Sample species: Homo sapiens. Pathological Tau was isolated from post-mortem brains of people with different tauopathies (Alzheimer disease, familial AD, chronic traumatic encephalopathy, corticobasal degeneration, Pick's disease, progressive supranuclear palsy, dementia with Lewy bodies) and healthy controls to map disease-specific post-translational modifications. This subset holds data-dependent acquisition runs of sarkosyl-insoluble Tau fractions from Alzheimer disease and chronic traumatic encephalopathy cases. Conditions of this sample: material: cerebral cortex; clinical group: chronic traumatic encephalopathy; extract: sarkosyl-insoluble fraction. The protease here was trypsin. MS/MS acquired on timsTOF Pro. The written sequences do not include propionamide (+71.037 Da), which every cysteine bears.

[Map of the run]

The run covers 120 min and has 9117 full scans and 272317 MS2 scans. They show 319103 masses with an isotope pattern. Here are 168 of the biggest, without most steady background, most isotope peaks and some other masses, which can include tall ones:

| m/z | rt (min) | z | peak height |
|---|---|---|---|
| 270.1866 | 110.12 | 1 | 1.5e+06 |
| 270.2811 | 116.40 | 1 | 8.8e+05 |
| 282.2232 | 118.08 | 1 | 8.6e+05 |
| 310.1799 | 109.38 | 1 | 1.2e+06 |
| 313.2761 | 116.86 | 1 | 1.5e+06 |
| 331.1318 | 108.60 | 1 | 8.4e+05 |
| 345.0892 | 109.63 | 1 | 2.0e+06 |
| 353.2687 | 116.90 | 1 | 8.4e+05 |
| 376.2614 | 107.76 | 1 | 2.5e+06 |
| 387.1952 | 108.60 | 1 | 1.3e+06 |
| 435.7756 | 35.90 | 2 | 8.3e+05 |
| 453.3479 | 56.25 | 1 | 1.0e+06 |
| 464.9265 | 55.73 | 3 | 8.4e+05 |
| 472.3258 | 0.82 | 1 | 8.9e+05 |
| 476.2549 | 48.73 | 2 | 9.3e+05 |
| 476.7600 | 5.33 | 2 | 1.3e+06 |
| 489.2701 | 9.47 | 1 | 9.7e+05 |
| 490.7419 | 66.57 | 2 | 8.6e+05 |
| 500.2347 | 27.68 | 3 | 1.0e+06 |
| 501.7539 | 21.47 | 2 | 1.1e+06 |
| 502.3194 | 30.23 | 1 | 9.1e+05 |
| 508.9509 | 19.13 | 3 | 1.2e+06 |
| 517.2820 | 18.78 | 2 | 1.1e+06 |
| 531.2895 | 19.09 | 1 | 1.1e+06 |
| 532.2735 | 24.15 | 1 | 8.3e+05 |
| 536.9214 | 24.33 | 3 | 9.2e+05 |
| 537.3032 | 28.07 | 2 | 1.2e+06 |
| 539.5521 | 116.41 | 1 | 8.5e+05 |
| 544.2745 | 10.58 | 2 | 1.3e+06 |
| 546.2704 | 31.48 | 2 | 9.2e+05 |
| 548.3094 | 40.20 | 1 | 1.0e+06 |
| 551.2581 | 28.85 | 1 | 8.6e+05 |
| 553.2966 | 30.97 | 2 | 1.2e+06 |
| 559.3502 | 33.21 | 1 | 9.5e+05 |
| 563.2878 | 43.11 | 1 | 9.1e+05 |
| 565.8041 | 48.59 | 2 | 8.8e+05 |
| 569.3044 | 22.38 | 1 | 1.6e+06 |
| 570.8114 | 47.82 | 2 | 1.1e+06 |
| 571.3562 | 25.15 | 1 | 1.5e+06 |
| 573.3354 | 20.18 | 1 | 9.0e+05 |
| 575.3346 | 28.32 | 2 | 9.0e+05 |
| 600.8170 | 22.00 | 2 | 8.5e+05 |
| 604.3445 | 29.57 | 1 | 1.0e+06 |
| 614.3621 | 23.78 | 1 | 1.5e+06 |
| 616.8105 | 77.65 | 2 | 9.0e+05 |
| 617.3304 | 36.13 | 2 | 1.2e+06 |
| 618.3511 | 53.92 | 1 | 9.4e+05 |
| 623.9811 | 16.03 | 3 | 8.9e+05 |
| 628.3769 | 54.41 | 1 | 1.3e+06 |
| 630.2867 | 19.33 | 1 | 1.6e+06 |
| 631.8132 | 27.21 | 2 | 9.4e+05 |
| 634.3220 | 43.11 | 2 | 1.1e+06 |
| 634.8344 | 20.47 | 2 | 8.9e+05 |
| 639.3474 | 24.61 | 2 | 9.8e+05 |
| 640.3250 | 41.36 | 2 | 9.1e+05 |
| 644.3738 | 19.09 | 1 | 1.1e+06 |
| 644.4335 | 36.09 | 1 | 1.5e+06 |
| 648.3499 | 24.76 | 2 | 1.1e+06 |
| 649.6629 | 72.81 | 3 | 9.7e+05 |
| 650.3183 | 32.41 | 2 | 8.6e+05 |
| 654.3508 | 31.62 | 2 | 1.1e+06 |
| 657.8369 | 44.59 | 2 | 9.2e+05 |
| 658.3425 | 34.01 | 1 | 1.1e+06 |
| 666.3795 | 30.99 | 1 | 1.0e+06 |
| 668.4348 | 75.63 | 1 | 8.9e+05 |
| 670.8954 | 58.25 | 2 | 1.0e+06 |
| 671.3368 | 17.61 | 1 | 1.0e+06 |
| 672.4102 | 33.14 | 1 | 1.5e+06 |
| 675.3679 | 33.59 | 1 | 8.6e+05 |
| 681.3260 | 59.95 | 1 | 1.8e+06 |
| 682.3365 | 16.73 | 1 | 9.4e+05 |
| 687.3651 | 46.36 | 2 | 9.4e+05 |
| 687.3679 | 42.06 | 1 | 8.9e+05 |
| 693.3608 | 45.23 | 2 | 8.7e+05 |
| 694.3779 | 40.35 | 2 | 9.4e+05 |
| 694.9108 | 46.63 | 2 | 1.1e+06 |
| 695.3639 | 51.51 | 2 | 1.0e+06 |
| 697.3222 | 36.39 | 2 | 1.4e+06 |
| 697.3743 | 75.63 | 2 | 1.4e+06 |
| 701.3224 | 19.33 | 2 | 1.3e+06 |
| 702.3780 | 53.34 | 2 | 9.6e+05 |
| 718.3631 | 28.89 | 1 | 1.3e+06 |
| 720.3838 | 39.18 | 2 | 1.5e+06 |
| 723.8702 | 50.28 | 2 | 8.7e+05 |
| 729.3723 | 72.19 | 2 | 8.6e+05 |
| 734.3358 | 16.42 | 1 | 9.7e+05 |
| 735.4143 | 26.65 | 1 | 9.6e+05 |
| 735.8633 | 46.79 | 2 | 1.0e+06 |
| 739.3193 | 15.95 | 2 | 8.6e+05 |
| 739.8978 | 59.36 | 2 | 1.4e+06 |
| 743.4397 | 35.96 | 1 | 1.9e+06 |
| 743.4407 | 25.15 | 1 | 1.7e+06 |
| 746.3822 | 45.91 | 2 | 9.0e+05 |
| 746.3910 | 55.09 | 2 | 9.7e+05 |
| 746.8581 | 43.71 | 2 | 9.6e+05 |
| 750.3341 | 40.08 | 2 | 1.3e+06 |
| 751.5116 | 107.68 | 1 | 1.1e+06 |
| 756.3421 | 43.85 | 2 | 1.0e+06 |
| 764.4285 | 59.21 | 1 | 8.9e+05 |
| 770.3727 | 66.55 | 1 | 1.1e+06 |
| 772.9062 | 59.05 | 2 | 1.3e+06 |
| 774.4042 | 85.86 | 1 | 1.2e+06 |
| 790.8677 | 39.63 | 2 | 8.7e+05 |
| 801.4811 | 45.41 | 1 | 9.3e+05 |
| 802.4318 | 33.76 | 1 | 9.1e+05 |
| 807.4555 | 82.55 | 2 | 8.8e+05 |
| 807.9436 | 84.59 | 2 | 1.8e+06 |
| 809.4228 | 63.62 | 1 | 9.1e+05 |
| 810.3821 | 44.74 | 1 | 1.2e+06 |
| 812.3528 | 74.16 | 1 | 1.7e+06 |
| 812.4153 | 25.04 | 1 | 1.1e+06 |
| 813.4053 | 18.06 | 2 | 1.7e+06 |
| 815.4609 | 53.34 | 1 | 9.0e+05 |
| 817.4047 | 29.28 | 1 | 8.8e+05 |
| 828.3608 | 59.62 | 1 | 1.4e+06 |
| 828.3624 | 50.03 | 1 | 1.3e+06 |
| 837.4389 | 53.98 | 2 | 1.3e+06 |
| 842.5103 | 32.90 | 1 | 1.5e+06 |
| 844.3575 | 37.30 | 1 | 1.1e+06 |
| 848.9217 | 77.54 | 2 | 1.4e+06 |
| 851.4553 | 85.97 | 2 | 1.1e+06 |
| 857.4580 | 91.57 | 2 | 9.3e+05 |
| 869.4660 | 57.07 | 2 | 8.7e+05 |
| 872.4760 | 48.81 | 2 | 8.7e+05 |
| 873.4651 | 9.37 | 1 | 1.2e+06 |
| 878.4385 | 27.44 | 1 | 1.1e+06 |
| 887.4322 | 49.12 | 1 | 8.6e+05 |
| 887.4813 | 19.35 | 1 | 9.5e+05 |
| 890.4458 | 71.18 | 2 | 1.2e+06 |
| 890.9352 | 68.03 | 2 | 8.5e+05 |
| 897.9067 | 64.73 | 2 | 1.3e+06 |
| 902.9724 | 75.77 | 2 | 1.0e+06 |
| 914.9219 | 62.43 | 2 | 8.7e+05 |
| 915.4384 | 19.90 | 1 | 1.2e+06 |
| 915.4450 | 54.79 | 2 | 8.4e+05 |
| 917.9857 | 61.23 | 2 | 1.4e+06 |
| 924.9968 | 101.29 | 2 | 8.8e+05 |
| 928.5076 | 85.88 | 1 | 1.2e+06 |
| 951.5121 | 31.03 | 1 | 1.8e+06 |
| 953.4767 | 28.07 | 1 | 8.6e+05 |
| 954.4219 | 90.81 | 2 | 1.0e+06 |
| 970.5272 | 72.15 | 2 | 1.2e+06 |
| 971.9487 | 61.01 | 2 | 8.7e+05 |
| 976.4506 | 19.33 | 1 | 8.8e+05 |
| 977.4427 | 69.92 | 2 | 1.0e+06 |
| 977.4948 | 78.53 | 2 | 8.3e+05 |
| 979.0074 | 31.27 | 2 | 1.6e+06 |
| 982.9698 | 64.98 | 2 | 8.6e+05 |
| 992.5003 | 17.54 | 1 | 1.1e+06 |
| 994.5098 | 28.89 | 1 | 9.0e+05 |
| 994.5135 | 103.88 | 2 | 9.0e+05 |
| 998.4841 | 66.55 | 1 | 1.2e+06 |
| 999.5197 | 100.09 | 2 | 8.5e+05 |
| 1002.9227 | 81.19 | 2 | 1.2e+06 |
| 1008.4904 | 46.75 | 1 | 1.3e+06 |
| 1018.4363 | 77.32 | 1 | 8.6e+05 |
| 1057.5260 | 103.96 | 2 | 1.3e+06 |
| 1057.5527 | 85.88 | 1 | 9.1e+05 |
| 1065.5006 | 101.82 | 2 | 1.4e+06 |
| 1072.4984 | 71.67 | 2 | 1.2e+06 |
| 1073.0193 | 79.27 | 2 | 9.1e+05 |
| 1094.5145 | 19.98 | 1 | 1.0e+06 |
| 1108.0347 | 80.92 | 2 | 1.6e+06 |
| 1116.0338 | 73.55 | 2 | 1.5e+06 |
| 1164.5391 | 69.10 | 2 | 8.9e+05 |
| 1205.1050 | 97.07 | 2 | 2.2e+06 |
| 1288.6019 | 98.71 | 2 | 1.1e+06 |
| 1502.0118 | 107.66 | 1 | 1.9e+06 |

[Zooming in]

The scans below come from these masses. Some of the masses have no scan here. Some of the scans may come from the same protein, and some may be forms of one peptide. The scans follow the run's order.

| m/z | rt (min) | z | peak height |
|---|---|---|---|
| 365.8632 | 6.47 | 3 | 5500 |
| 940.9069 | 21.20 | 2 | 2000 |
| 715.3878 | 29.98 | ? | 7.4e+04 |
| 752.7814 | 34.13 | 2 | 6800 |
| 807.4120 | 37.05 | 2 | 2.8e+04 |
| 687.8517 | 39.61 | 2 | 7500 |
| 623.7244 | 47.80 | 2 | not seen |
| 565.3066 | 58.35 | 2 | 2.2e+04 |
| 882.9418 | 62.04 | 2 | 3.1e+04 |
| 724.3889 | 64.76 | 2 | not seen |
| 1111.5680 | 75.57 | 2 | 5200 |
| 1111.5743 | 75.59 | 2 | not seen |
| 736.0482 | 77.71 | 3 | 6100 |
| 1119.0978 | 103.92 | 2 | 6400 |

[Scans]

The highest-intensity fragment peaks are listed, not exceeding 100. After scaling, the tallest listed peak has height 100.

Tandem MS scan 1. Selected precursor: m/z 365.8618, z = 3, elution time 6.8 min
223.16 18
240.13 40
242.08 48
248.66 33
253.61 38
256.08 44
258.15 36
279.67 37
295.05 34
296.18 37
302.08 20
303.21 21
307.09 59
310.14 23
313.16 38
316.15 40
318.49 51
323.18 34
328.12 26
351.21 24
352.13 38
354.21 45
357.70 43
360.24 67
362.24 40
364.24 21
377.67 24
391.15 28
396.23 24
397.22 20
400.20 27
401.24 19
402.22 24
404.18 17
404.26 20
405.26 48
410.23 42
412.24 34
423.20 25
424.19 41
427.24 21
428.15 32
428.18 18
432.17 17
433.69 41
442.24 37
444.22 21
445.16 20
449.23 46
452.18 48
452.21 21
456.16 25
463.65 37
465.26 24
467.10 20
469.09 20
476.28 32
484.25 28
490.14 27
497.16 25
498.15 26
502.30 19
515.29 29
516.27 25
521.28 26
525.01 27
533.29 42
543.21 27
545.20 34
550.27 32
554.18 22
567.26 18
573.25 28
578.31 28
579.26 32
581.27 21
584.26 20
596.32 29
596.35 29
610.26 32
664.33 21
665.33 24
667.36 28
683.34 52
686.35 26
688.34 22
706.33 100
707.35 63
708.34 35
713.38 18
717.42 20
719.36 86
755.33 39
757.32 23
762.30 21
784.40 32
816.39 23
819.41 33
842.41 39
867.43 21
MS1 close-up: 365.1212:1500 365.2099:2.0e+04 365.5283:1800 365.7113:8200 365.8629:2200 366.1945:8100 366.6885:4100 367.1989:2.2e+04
Explained peaks: nothing assigned
Ranked matches: no confident match

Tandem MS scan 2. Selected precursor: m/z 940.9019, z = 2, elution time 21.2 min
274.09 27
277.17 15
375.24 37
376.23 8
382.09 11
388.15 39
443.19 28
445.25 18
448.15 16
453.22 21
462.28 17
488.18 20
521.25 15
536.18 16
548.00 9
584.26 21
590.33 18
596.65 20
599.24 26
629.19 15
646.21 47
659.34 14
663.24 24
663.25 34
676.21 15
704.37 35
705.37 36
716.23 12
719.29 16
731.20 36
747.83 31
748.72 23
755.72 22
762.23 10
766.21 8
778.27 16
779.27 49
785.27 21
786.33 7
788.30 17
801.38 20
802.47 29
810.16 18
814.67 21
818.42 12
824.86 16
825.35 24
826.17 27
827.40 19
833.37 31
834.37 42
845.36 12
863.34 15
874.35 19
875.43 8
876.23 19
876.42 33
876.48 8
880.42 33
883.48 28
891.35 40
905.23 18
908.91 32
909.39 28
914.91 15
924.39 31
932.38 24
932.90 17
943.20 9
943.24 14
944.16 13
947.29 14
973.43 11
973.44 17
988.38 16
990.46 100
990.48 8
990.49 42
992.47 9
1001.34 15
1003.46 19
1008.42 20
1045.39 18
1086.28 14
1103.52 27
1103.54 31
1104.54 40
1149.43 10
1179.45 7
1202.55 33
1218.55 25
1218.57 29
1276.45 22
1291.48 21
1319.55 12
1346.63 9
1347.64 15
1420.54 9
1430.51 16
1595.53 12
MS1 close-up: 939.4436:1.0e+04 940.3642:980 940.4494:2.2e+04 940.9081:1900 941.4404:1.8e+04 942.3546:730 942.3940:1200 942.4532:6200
Explained peaks:
375.24	y3
462.28	y4
590.33	y5
704.37	y6
818.42	y7
875.43	y8
990.46	y9
1103.54	y10
1218.57	y11
1346.63	y12
833.37	y15++
388.15	b4
663.24	b6
778.27	b7
891.35	b8
1291.48	b12
445.25	y4-NH3
801.38	y7-NH3
973.43	y9-NH3
824.86	y15-NH3++
599.24	b6-CH4SO
646.21	b6-NH3
988.38	b9-H2O
1045.39	b10-H2O
908.91	precursor-CH4SO++
932.38	precursor-NH3++
448.15	internal QGDM[Oxidation]
1104.54	y10 M+1
Ranked matches:
1. SQGDM[Oxidation]QDLN[Deamidated]GNNQSVTR | highly likely, 85%
2. SQGDM[Oxidation]QDLNGN[Deamidated]NQSVTR | less likely, 5%
Source protein: Signal transducer and activator of transcription 3 (STAT3, P40763)

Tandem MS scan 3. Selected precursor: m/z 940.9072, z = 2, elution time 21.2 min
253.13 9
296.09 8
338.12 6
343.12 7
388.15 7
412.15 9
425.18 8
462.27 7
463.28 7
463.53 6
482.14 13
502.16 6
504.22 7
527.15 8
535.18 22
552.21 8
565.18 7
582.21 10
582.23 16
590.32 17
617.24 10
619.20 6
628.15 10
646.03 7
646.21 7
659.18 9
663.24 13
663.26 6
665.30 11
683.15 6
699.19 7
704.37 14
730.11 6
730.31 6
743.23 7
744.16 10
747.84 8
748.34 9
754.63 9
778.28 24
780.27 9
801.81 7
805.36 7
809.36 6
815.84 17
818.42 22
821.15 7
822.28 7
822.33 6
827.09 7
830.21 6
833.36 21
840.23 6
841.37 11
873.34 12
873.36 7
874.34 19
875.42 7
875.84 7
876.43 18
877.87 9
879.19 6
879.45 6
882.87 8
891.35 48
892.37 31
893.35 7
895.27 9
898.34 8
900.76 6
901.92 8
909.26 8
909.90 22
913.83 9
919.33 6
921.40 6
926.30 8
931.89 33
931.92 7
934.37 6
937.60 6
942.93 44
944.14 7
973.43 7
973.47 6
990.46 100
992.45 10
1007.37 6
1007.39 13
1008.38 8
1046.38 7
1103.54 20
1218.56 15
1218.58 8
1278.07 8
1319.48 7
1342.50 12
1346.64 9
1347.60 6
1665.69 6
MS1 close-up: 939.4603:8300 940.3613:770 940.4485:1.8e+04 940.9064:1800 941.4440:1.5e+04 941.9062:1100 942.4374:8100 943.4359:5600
Explained peaks:
462.27	y4
590.32	y5
704.37	y6
818.42	y7
875.42	y8
990.46	y9
1103.54	y10
1218.56	y11
1346.64	y12
1665.69	y15
833.36	y15++
388.15	b4
535.18	b5
663.24	b6
778.28	b7
891.35	b8
973.43	y9-NH3
665.30	y12-NH3++
646.21	b6-NH3
873.34	b8-H2O
874.34	b8-NH3
1046.38	b10-NH3
931.89	precursor-H2O++
504.22	internal M[Oxidation]QDL
Ranked matches:
1. SQGDM[Oxidation]QDLN[Deamidated]GNNQSVTR | about even, 45%
2. SQGDM[Oxidation]QDLNGN[Deamidated]NQSVTR | less likely, 30%
3. anything else | less likely, 25%
Source protein: Signal transducer and activator of transcription 3 (STAT3, P40763), if the peptide is right

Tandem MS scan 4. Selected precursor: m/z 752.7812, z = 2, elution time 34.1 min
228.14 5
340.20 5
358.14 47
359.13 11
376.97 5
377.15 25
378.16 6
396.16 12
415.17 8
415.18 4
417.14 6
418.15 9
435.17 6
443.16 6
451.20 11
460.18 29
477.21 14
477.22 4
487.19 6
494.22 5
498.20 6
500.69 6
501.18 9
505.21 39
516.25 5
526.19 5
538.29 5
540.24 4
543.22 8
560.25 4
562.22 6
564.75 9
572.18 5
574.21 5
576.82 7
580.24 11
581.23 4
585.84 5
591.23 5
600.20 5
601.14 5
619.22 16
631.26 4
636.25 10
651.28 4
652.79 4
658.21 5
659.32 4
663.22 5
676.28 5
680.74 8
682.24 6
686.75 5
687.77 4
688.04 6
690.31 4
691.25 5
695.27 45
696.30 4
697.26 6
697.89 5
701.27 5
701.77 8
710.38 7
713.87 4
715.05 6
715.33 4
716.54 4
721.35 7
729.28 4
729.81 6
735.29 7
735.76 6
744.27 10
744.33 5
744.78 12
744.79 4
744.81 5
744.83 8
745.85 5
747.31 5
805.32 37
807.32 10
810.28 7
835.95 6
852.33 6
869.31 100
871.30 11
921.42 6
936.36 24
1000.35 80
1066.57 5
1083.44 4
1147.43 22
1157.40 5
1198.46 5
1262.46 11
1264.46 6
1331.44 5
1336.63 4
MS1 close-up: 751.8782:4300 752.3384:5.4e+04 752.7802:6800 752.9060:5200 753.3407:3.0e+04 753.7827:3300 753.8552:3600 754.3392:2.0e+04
Explained peaks:
451.20	y3
580.24	y4
695.27	y5
869.31	y6
435.17	y6++
1000.35	y7
500.69	y7++
1147.43	y8
574.21	y8++
1262.46	y9
358.14	b4
505.21	b5
636.25	b6
810.28	b7
516.25	y4-CH4SO
562.22	y4-H2O
805.32	y6-CH4SO
936.36	y7-CH4SO
1198.46	y9-CH4SO
487.19	b5-H2O
619.22	b6-NH3
477.21	a5
744.27	precursor-NH3++
377.15	internal NDF
744.78	precursor-NH3++ M+1
Ranked matches:
1. GANDFMCDEM[Oxidation]ER | almost certain, 99%
Source protein: T-complex protein 1 subunit alpha (TCP1, P17987)

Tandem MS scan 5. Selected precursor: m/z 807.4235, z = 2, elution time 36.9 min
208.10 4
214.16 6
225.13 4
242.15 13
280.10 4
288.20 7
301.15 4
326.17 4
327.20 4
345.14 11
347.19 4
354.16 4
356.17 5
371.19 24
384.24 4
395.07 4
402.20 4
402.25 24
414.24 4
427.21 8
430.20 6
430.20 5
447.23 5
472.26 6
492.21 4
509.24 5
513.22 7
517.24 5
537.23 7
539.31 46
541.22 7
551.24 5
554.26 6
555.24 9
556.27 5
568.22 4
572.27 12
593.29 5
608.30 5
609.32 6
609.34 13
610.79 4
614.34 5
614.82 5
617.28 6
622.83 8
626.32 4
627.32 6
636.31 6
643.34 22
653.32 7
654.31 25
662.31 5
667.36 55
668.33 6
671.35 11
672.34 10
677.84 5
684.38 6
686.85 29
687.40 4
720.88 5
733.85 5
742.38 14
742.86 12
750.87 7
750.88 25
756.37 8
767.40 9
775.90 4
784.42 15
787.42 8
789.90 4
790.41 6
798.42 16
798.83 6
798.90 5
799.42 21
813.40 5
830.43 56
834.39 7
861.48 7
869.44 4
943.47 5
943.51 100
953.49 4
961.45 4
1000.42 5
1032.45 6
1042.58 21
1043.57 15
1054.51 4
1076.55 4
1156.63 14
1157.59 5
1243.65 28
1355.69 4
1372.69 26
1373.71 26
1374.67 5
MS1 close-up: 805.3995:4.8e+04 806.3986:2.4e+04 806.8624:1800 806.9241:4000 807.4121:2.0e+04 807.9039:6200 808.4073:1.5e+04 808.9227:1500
Explained peaks:
288.20	y2
402.25	y3
539.31	y4
667.36	y5
830.43	y6
943.51	y7
472.26	y7++
1042.58	y8
1156.63	y9
1243.65	y10
1372.69	y11
686.85	y11++
750.88	y12++
242.15	b2
371.19	b3
572.27	b5
671.35	b6
784.42	b7
384.24	y3-H2O
813.40	y6-NH3
1355.69	y11-NH3
677.84	y11-H2O++
742.38	y12-NH3++
354.16	b3-NH3
554.26	b5-H2O
555.24	b5-NH3
653.32	b6-H2O
654.31	b6-NH3
767.40	b7-NH3
214.16	a2
643.34	a6
798.42	precursor-H2O++
798.90	precursor-NH3++
301.15	internal SNV
327.20	internal NVL
345.14	internal QES
430.20	internal ESNV
Ranked matches:
1. LQESNVLYQHNLR | almost certain, 99%
Source protein: Signal transducer and activator of transcription 3 (STAT3, P40763)

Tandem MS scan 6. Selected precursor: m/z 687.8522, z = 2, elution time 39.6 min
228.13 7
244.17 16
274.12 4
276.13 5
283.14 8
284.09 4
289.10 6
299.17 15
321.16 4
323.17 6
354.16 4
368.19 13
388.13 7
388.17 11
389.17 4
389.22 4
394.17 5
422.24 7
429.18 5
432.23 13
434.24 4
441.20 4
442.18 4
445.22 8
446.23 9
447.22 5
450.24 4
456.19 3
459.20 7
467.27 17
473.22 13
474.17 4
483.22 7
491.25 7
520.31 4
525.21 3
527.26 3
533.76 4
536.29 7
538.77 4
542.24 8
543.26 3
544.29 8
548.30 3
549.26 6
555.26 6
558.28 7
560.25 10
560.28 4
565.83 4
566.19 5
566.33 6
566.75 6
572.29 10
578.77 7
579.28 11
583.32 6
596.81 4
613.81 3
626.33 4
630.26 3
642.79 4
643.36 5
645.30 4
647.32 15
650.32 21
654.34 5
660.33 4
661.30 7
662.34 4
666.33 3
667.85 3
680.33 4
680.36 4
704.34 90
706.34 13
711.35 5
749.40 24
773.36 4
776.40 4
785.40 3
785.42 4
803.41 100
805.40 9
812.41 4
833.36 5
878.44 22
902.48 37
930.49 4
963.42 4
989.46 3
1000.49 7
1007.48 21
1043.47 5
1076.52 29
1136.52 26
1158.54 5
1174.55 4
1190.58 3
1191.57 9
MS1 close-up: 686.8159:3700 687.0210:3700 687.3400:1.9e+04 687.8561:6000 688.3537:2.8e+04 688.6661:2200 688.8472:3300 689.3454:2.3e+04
Explained peaks:
244.17	y2
432.23	y4
560.28	y5
647.32	y6
704.34	y7
803.41	y8
902.48	y9
1076.52	y10
538.77	y10++
1190.58	y11
299.17	b3
473.22	b4
572.29	b5
1000.49	b10
543.26	y5-NH3
785.40	y8-H2O
456.19	b4-NH3
555.26	b5-NH3
654.34	b6-NH3
711.35	b7-NH3
445.22	a4
544.29	a5
228.13	internal LN
274.12	internal CV
289.10	internal NC
388.17	internal NCV
Ranked matches:
1. ALNCVVGSQGMPK | almost certain, 99%
Source protein: T-complex protein 1 subunit alpha (TCP1, P17987)

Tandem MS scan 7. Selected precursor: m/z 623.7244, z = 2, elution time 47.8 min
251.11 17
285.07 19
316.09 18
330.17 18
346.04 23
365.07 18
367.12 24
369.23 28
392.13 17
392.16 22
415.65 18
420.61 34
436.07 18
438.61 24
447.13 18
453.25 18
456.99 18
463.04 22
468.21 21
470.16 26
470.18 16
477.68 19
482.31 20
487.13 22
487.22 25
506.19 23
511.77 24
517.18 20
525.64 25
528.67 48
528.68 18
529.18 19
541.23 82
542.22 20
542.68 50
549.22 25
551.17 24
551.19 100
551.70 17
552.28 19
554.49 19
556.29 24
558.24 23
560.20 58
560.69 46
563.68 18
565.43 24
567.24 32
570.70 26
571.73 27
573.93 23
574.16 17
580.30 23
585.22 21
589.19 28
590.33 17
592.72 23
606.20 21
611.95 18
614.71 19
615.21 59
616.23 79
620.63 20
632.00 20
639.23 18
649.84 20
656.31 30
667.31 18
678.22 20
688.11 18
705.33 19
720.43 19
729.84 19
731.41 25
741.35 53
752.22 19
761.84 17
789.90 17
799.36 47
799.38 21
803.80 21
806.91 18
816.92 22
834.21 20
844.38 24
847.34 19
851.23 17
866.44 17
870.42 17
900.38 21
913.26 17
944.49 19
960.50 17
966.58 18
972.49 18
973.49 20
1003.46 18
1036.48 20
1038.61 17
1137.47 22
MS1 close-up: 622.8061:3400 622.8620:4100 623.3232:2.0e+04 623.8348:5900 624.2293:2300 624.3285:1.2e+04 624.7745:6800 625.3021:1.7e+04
Explained peaks: nothing assigned
Ranked matches: none found

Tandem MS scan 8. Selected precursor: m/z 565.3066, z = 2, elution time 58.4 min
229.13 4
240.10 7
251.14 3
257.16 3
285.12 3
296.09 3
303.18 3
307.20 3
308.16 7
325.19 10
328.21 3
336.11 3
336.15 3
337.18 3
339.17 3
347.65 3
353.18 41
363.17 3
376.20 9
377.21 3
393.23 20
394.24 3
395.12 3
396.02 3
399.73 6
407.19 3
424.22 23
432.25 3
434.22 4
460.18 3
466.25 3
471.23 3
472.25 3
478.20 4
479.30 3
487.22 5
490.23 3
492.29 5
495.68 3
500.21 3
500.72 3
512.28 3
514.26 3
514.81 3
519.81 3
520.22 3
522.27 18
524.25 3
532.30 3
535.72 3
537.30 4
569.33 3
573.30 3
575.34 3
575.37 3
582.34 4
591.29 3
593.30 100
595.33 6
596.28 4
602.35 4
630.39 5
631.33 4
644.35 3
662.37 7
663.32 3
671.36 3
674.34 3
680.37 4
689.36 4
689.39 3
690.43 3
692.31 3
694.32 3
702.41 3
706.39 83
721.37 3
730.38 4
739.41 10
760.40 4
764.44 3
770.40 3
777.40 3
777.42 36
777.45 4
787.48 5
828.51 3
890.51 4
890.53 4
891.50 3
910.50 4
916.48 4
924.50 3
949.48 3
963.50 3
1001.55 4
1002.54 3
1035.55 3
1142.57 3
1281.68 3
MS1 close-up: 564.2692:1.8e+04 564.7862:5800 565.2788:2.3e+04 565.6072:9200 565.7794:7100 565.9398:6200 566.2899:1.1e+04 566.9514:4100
Explained peaks:
393.23	y3
522.27	y4
593.30	y5
706.39	y6
777.42	y7
890.51	y8
240.10	b2
353.18	b3
424.22	b4
537.30	b5
229.13	y2-NH3
376.20	y3-NH3
689.36	y6-NH3
760.40	y7-NH3
1001.55	y9-NH3
336.15	b3-NH3
407.19	b4-NH3
325.19	a3
Ranked matches:
1. [Glu->pyro-Glu]-EQLAIAEFAR | more likely than not, 75%
2. anything else | less likely, 25%
Source protein: T-complex protein 1 subunit alpha (TCP1, P17987), if the peptide is right

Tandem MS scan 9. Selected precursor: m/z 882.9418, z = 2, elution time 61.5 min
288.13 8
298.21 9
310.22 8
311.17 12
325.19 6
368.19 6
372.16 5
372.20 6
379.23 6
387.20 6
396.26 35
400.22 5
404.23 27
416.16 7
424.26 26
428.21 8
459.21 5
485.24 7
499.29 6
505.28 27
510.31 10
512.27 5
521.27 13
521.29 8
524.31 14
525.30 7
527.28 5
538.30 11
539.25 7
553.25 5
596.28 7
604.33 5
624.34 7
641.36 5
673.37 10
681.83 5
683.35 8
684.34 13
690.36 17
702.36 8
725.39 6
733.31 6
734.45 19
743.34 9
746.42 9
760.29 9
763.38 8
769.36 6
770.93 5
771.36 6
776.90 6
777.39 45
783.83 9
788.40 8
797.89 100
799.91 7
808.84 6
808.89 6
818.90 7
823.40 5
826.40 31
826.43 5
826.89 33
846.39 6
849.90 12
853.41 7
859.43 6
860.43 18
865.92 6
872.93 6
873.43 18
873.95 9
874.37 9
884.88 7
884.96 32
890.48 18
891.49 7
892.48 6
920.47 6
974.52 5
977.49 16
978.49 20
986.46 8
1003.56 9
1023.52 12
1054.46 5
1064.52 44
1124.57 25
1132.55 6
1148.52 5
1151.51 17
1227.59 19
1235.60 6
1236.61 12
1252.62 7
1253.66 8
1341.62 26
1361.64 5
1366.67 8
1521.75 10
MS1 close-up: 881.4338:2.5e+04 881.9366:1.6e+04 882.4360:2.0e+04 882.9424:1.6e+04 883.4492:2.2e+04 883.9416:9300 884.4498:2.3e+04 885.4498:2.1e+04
Explained peaks:
404.23	y3
505.28	y4
746.42	y6
920.47	y7
977.49	y8
1064.52	y9
1227.59	y10
1341.62	y11
797.89	y14++
826.40	y15++
424.26	b5
538.30	b6
788.40	b8
387.20	y3-NH3
521.27	b6-NH3
683.35	b7-H2O
684.34	b7-NH3
396.26	a5
873.95	precursor-H2O++
311.17	internal GPGV
Ranked matches:
1. LGPGVNYSGCQITWAK | almost certain, 99%
Source protein: Signal transducer and activator of transcription 3 (STAT3, P40763)

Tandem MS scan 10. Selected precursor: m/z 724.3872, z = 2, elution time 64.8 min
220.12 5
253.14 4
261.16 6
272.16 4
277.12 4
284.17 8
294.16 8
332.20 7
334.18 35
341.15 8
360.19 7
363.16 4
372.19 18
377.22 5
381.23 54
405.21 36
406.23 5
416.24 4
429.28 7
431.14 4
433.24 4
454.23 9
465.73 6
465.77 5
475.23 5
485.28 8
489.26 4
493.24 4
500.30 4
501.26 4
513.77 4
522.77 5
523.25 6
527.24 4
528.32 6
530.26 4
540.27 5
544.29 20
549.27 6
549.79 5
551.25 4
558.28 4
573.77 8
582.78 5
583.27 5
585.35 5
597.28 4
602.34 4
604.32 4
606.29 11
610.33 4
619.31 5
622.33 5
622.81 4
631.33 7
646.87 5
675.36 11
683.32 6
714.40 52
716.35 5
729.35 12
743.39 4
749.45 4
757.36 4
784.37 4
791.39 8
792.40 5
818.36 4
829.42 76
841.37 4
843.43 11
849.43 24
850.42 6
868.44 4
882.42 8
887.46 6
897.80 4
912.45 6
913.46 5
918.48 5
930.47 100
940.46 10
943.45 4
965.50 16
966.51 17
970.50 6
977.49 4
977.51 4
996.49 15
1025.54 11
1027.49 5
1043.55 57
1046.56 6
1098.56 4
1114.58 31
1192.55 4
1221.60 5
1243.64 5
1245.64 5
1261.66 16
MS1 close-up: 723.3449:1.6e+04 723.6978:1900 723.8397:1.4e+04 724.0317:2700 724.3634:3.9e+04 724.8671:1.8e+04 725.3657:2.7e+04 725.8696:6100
Explained peaks: nothing assigned
Ranked matches: not identified

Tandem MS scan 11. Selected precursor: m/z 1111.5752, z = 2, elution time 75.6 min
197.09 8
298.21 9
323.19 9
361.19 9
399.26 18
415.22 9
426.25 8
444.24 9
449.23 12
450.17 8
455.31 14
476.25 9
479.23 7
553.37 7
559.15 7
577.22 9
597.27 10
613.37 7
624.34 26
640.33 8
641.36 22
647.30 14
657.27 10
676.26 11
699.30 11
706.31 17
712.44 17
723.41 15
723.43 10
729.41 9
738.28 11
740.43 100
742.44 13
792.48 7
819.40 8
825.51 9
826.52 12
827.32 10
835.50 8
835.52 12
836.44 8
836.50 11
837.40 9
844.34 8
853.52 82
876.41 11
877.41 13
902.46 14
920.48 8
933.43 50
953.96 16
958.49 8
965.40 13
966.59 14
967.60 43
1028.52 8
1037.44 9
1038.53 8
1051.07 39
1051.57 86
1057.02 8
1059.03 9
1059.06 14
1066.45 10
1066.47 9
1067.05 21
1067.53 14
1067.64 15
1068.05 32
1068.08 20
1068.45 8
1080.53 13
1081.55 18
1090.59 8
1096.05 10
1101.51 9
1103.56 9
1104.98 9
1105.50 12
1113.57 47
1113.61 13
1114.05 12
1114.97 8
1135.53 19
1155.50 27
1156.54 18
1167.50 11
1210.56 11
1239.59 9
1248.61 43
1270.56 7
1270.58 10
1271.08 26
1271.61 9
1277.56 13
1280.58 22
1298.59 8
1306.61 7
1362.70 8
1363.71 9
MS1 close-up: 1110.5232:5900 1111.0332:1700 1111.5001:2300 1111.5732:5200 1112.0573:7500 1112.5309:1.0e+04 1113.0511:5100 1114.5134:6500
Explained peaks: nothing assigned
Ranked matches: none found

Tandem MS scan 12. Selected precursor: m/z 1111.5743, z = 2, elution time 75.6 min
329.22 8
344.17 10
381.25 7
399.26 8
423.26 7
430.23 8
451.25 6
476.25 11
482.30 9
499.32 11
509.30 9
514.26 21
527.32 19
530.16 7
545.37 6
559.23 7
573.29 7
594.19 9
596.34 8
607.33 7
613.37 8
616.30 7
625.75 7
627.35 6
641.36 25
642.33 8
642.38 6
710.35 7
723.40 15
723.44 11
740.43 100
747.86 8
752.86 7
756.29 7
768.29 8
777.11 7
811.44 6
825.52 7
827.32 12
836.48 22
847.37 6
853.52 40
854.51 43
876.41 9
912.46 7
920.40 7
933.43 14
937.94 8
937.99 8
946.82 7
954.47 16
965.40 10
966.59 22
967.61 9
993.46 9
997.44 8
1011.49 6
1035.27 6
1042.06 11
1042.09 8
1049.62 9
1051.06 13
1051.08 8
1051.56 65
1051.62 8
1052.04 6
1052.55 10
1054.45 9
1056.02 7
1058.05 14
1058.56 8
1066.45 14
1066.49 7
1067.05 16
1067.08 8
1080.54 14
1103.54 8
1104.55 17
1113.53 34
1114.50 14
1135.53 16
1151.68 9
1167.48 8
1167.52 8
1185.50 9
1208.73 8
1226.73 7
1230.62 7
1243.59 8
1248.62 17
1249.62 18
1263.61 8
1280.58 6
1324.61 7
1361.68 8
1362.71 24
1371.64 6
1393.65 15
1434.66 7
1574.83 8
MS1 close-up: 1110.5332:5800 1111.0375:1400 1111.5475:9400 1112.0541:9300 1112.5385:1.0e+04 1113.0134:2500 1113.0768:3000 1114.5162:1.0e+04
Explained peaks: nothing assigned
Ranked matches: no peptide assigned

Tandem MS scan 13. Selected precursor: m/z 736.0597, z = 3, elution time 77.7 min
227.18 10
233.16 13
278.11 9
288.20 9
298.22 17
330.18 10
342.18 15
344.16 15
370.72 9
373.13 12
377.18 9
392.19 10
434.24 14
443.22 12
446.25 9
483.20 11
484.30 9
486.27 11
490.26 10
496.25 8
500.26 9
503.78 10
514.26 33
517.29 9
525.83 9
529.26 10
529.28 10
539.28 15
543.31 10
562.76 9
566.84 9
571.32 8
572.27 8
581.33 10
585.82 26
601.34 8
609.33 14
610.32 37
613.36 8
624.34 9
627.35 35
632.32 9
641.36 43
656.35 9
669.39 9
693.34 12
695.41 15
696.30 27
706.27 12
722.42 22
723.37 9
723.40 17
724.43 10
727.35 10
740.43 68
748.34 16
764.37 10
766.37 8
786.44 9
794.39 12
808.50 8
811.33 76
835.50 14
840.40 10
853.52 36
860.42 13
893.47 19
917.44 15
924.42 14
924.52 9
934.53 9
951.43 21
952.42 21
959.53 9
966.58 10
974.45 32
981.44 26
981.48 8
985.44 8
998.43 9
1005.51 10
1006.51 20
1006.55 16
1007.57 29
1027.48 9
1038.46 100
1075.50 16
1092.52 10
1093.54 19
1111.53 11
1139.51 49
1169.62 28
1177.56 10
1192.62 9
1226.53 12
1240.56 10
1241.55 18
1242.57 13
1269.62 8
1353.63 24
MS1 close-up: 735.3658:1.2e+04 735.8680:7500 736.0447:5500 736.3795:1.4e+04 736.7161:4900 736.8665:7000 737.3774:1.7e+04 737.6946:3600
Explained peaks:
434.24	y3
696.30	y5
811.33	y6
924.42	y7
981.44	y8
1038.46	y9
1139.51	y10
1240.56	y11
1353.63	y12
227.18	b2
298.22	b3
641.36	b7
740.43	b8
853.52	b9
860.42	y7-CH4SO
917.44	y8-CH4SO
981.48	y19-H2O++
624.34	b7-NH3
722.42	b8-H2O
723.40	b8-NH3
835.50	b9-H2O
342.18	internal GANV
Ranked matches:
1. ILATGANVILTTGGIDDM[Oxidation]CLK | almost certain, 99%
Source protein: T-complex protein 1 subunit alpha (TCP1, P17987)

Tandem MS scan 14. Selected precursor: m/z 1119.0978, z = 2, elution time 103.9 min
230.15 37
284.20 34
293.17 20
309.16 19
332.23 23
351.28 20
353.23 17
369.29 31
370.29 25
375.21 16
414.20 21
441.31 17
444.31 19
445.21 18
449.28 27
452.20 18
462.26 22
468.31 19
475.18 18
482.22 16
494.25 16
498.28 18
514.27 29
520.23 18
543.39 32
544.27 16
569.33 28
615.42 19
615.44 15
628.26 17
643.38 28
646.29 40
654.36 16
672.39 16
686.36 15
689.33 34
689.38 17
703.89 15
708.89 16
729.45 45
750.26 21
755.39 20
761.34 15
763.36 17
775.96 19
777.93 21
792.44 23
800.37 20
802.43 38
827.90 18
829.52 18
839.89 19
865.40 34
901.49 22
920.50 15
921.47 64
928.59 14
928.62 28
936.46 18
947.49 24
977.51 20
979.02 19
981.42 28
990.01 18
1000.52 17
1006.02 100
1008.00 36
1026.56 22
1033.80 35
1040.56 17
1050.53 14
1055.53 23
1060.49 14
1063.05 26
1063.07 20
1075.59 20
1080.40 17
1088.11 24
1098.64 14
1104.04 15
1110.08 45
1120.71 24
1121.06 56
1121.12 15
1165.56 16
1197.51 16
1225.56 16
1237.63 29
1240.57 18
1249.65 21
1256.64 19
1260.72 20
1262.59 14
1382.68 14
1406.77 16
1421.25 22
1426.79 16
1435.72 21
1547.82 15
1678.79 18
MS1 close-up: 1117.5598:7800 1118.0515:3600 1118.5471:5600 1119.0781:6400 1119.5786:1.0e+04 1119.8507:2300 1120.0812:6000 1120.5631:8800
Explained peaks: nothing assigned
Ranked matches: unidentified

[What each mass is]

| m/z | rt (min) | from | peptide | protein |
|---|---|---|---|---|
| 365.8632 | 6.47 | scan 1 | no label | - |
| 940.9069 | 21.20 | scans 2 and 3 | SQGDM[Oxidation]QDLN[Deamidated]GNNQSVTR (site uncertain) | STAT3 |
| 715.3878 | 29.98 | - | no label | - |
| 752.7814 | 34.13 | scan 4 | GANDFMCDEM[Oxidation]ER | TCP1 |
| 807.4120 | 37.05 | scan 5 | LQESNVLYQHNLR | STAT3 |
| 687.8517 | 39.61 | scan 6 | ALNCVVGSQGMPK | TCP1 |
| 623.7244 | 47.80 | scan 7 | no label | - |
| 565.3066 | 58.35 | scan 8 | [Glu->pyro-Glu]-EQLAIAEFAR (uncertain) | TCP1, if the peptide is right |
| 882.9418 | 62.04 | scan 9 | LGPGVNYSGCQITWAK | STAT3 |
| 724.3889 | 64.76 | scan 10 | no label | - |
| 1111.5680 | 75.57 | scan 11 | no label | - |
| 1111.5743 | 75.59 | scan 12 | no label | - |
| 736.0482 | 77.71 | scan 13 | ILATGANVILTTGGIDDM[Oxidation]CLK | TCP1 |
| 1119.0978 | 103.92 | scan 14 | no label | - |

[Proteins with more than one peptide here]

- Scans 2, 5 and 9: 3 peptides of Signal transducer and activator of transcription 3 (STAT3, P40763). These scans cover residues 72-84, 181-197 and 533-548 of its 770 residues. Scan 3 may belong here too.
- Scans 4, 6 and 13: 3 peptides of T-complex protein 1 subunit alpha (TCP1, P17987). These scans cover residues 215-227, 278-298 and 379-390 of its 556 residues. Scan 8 may belong here too.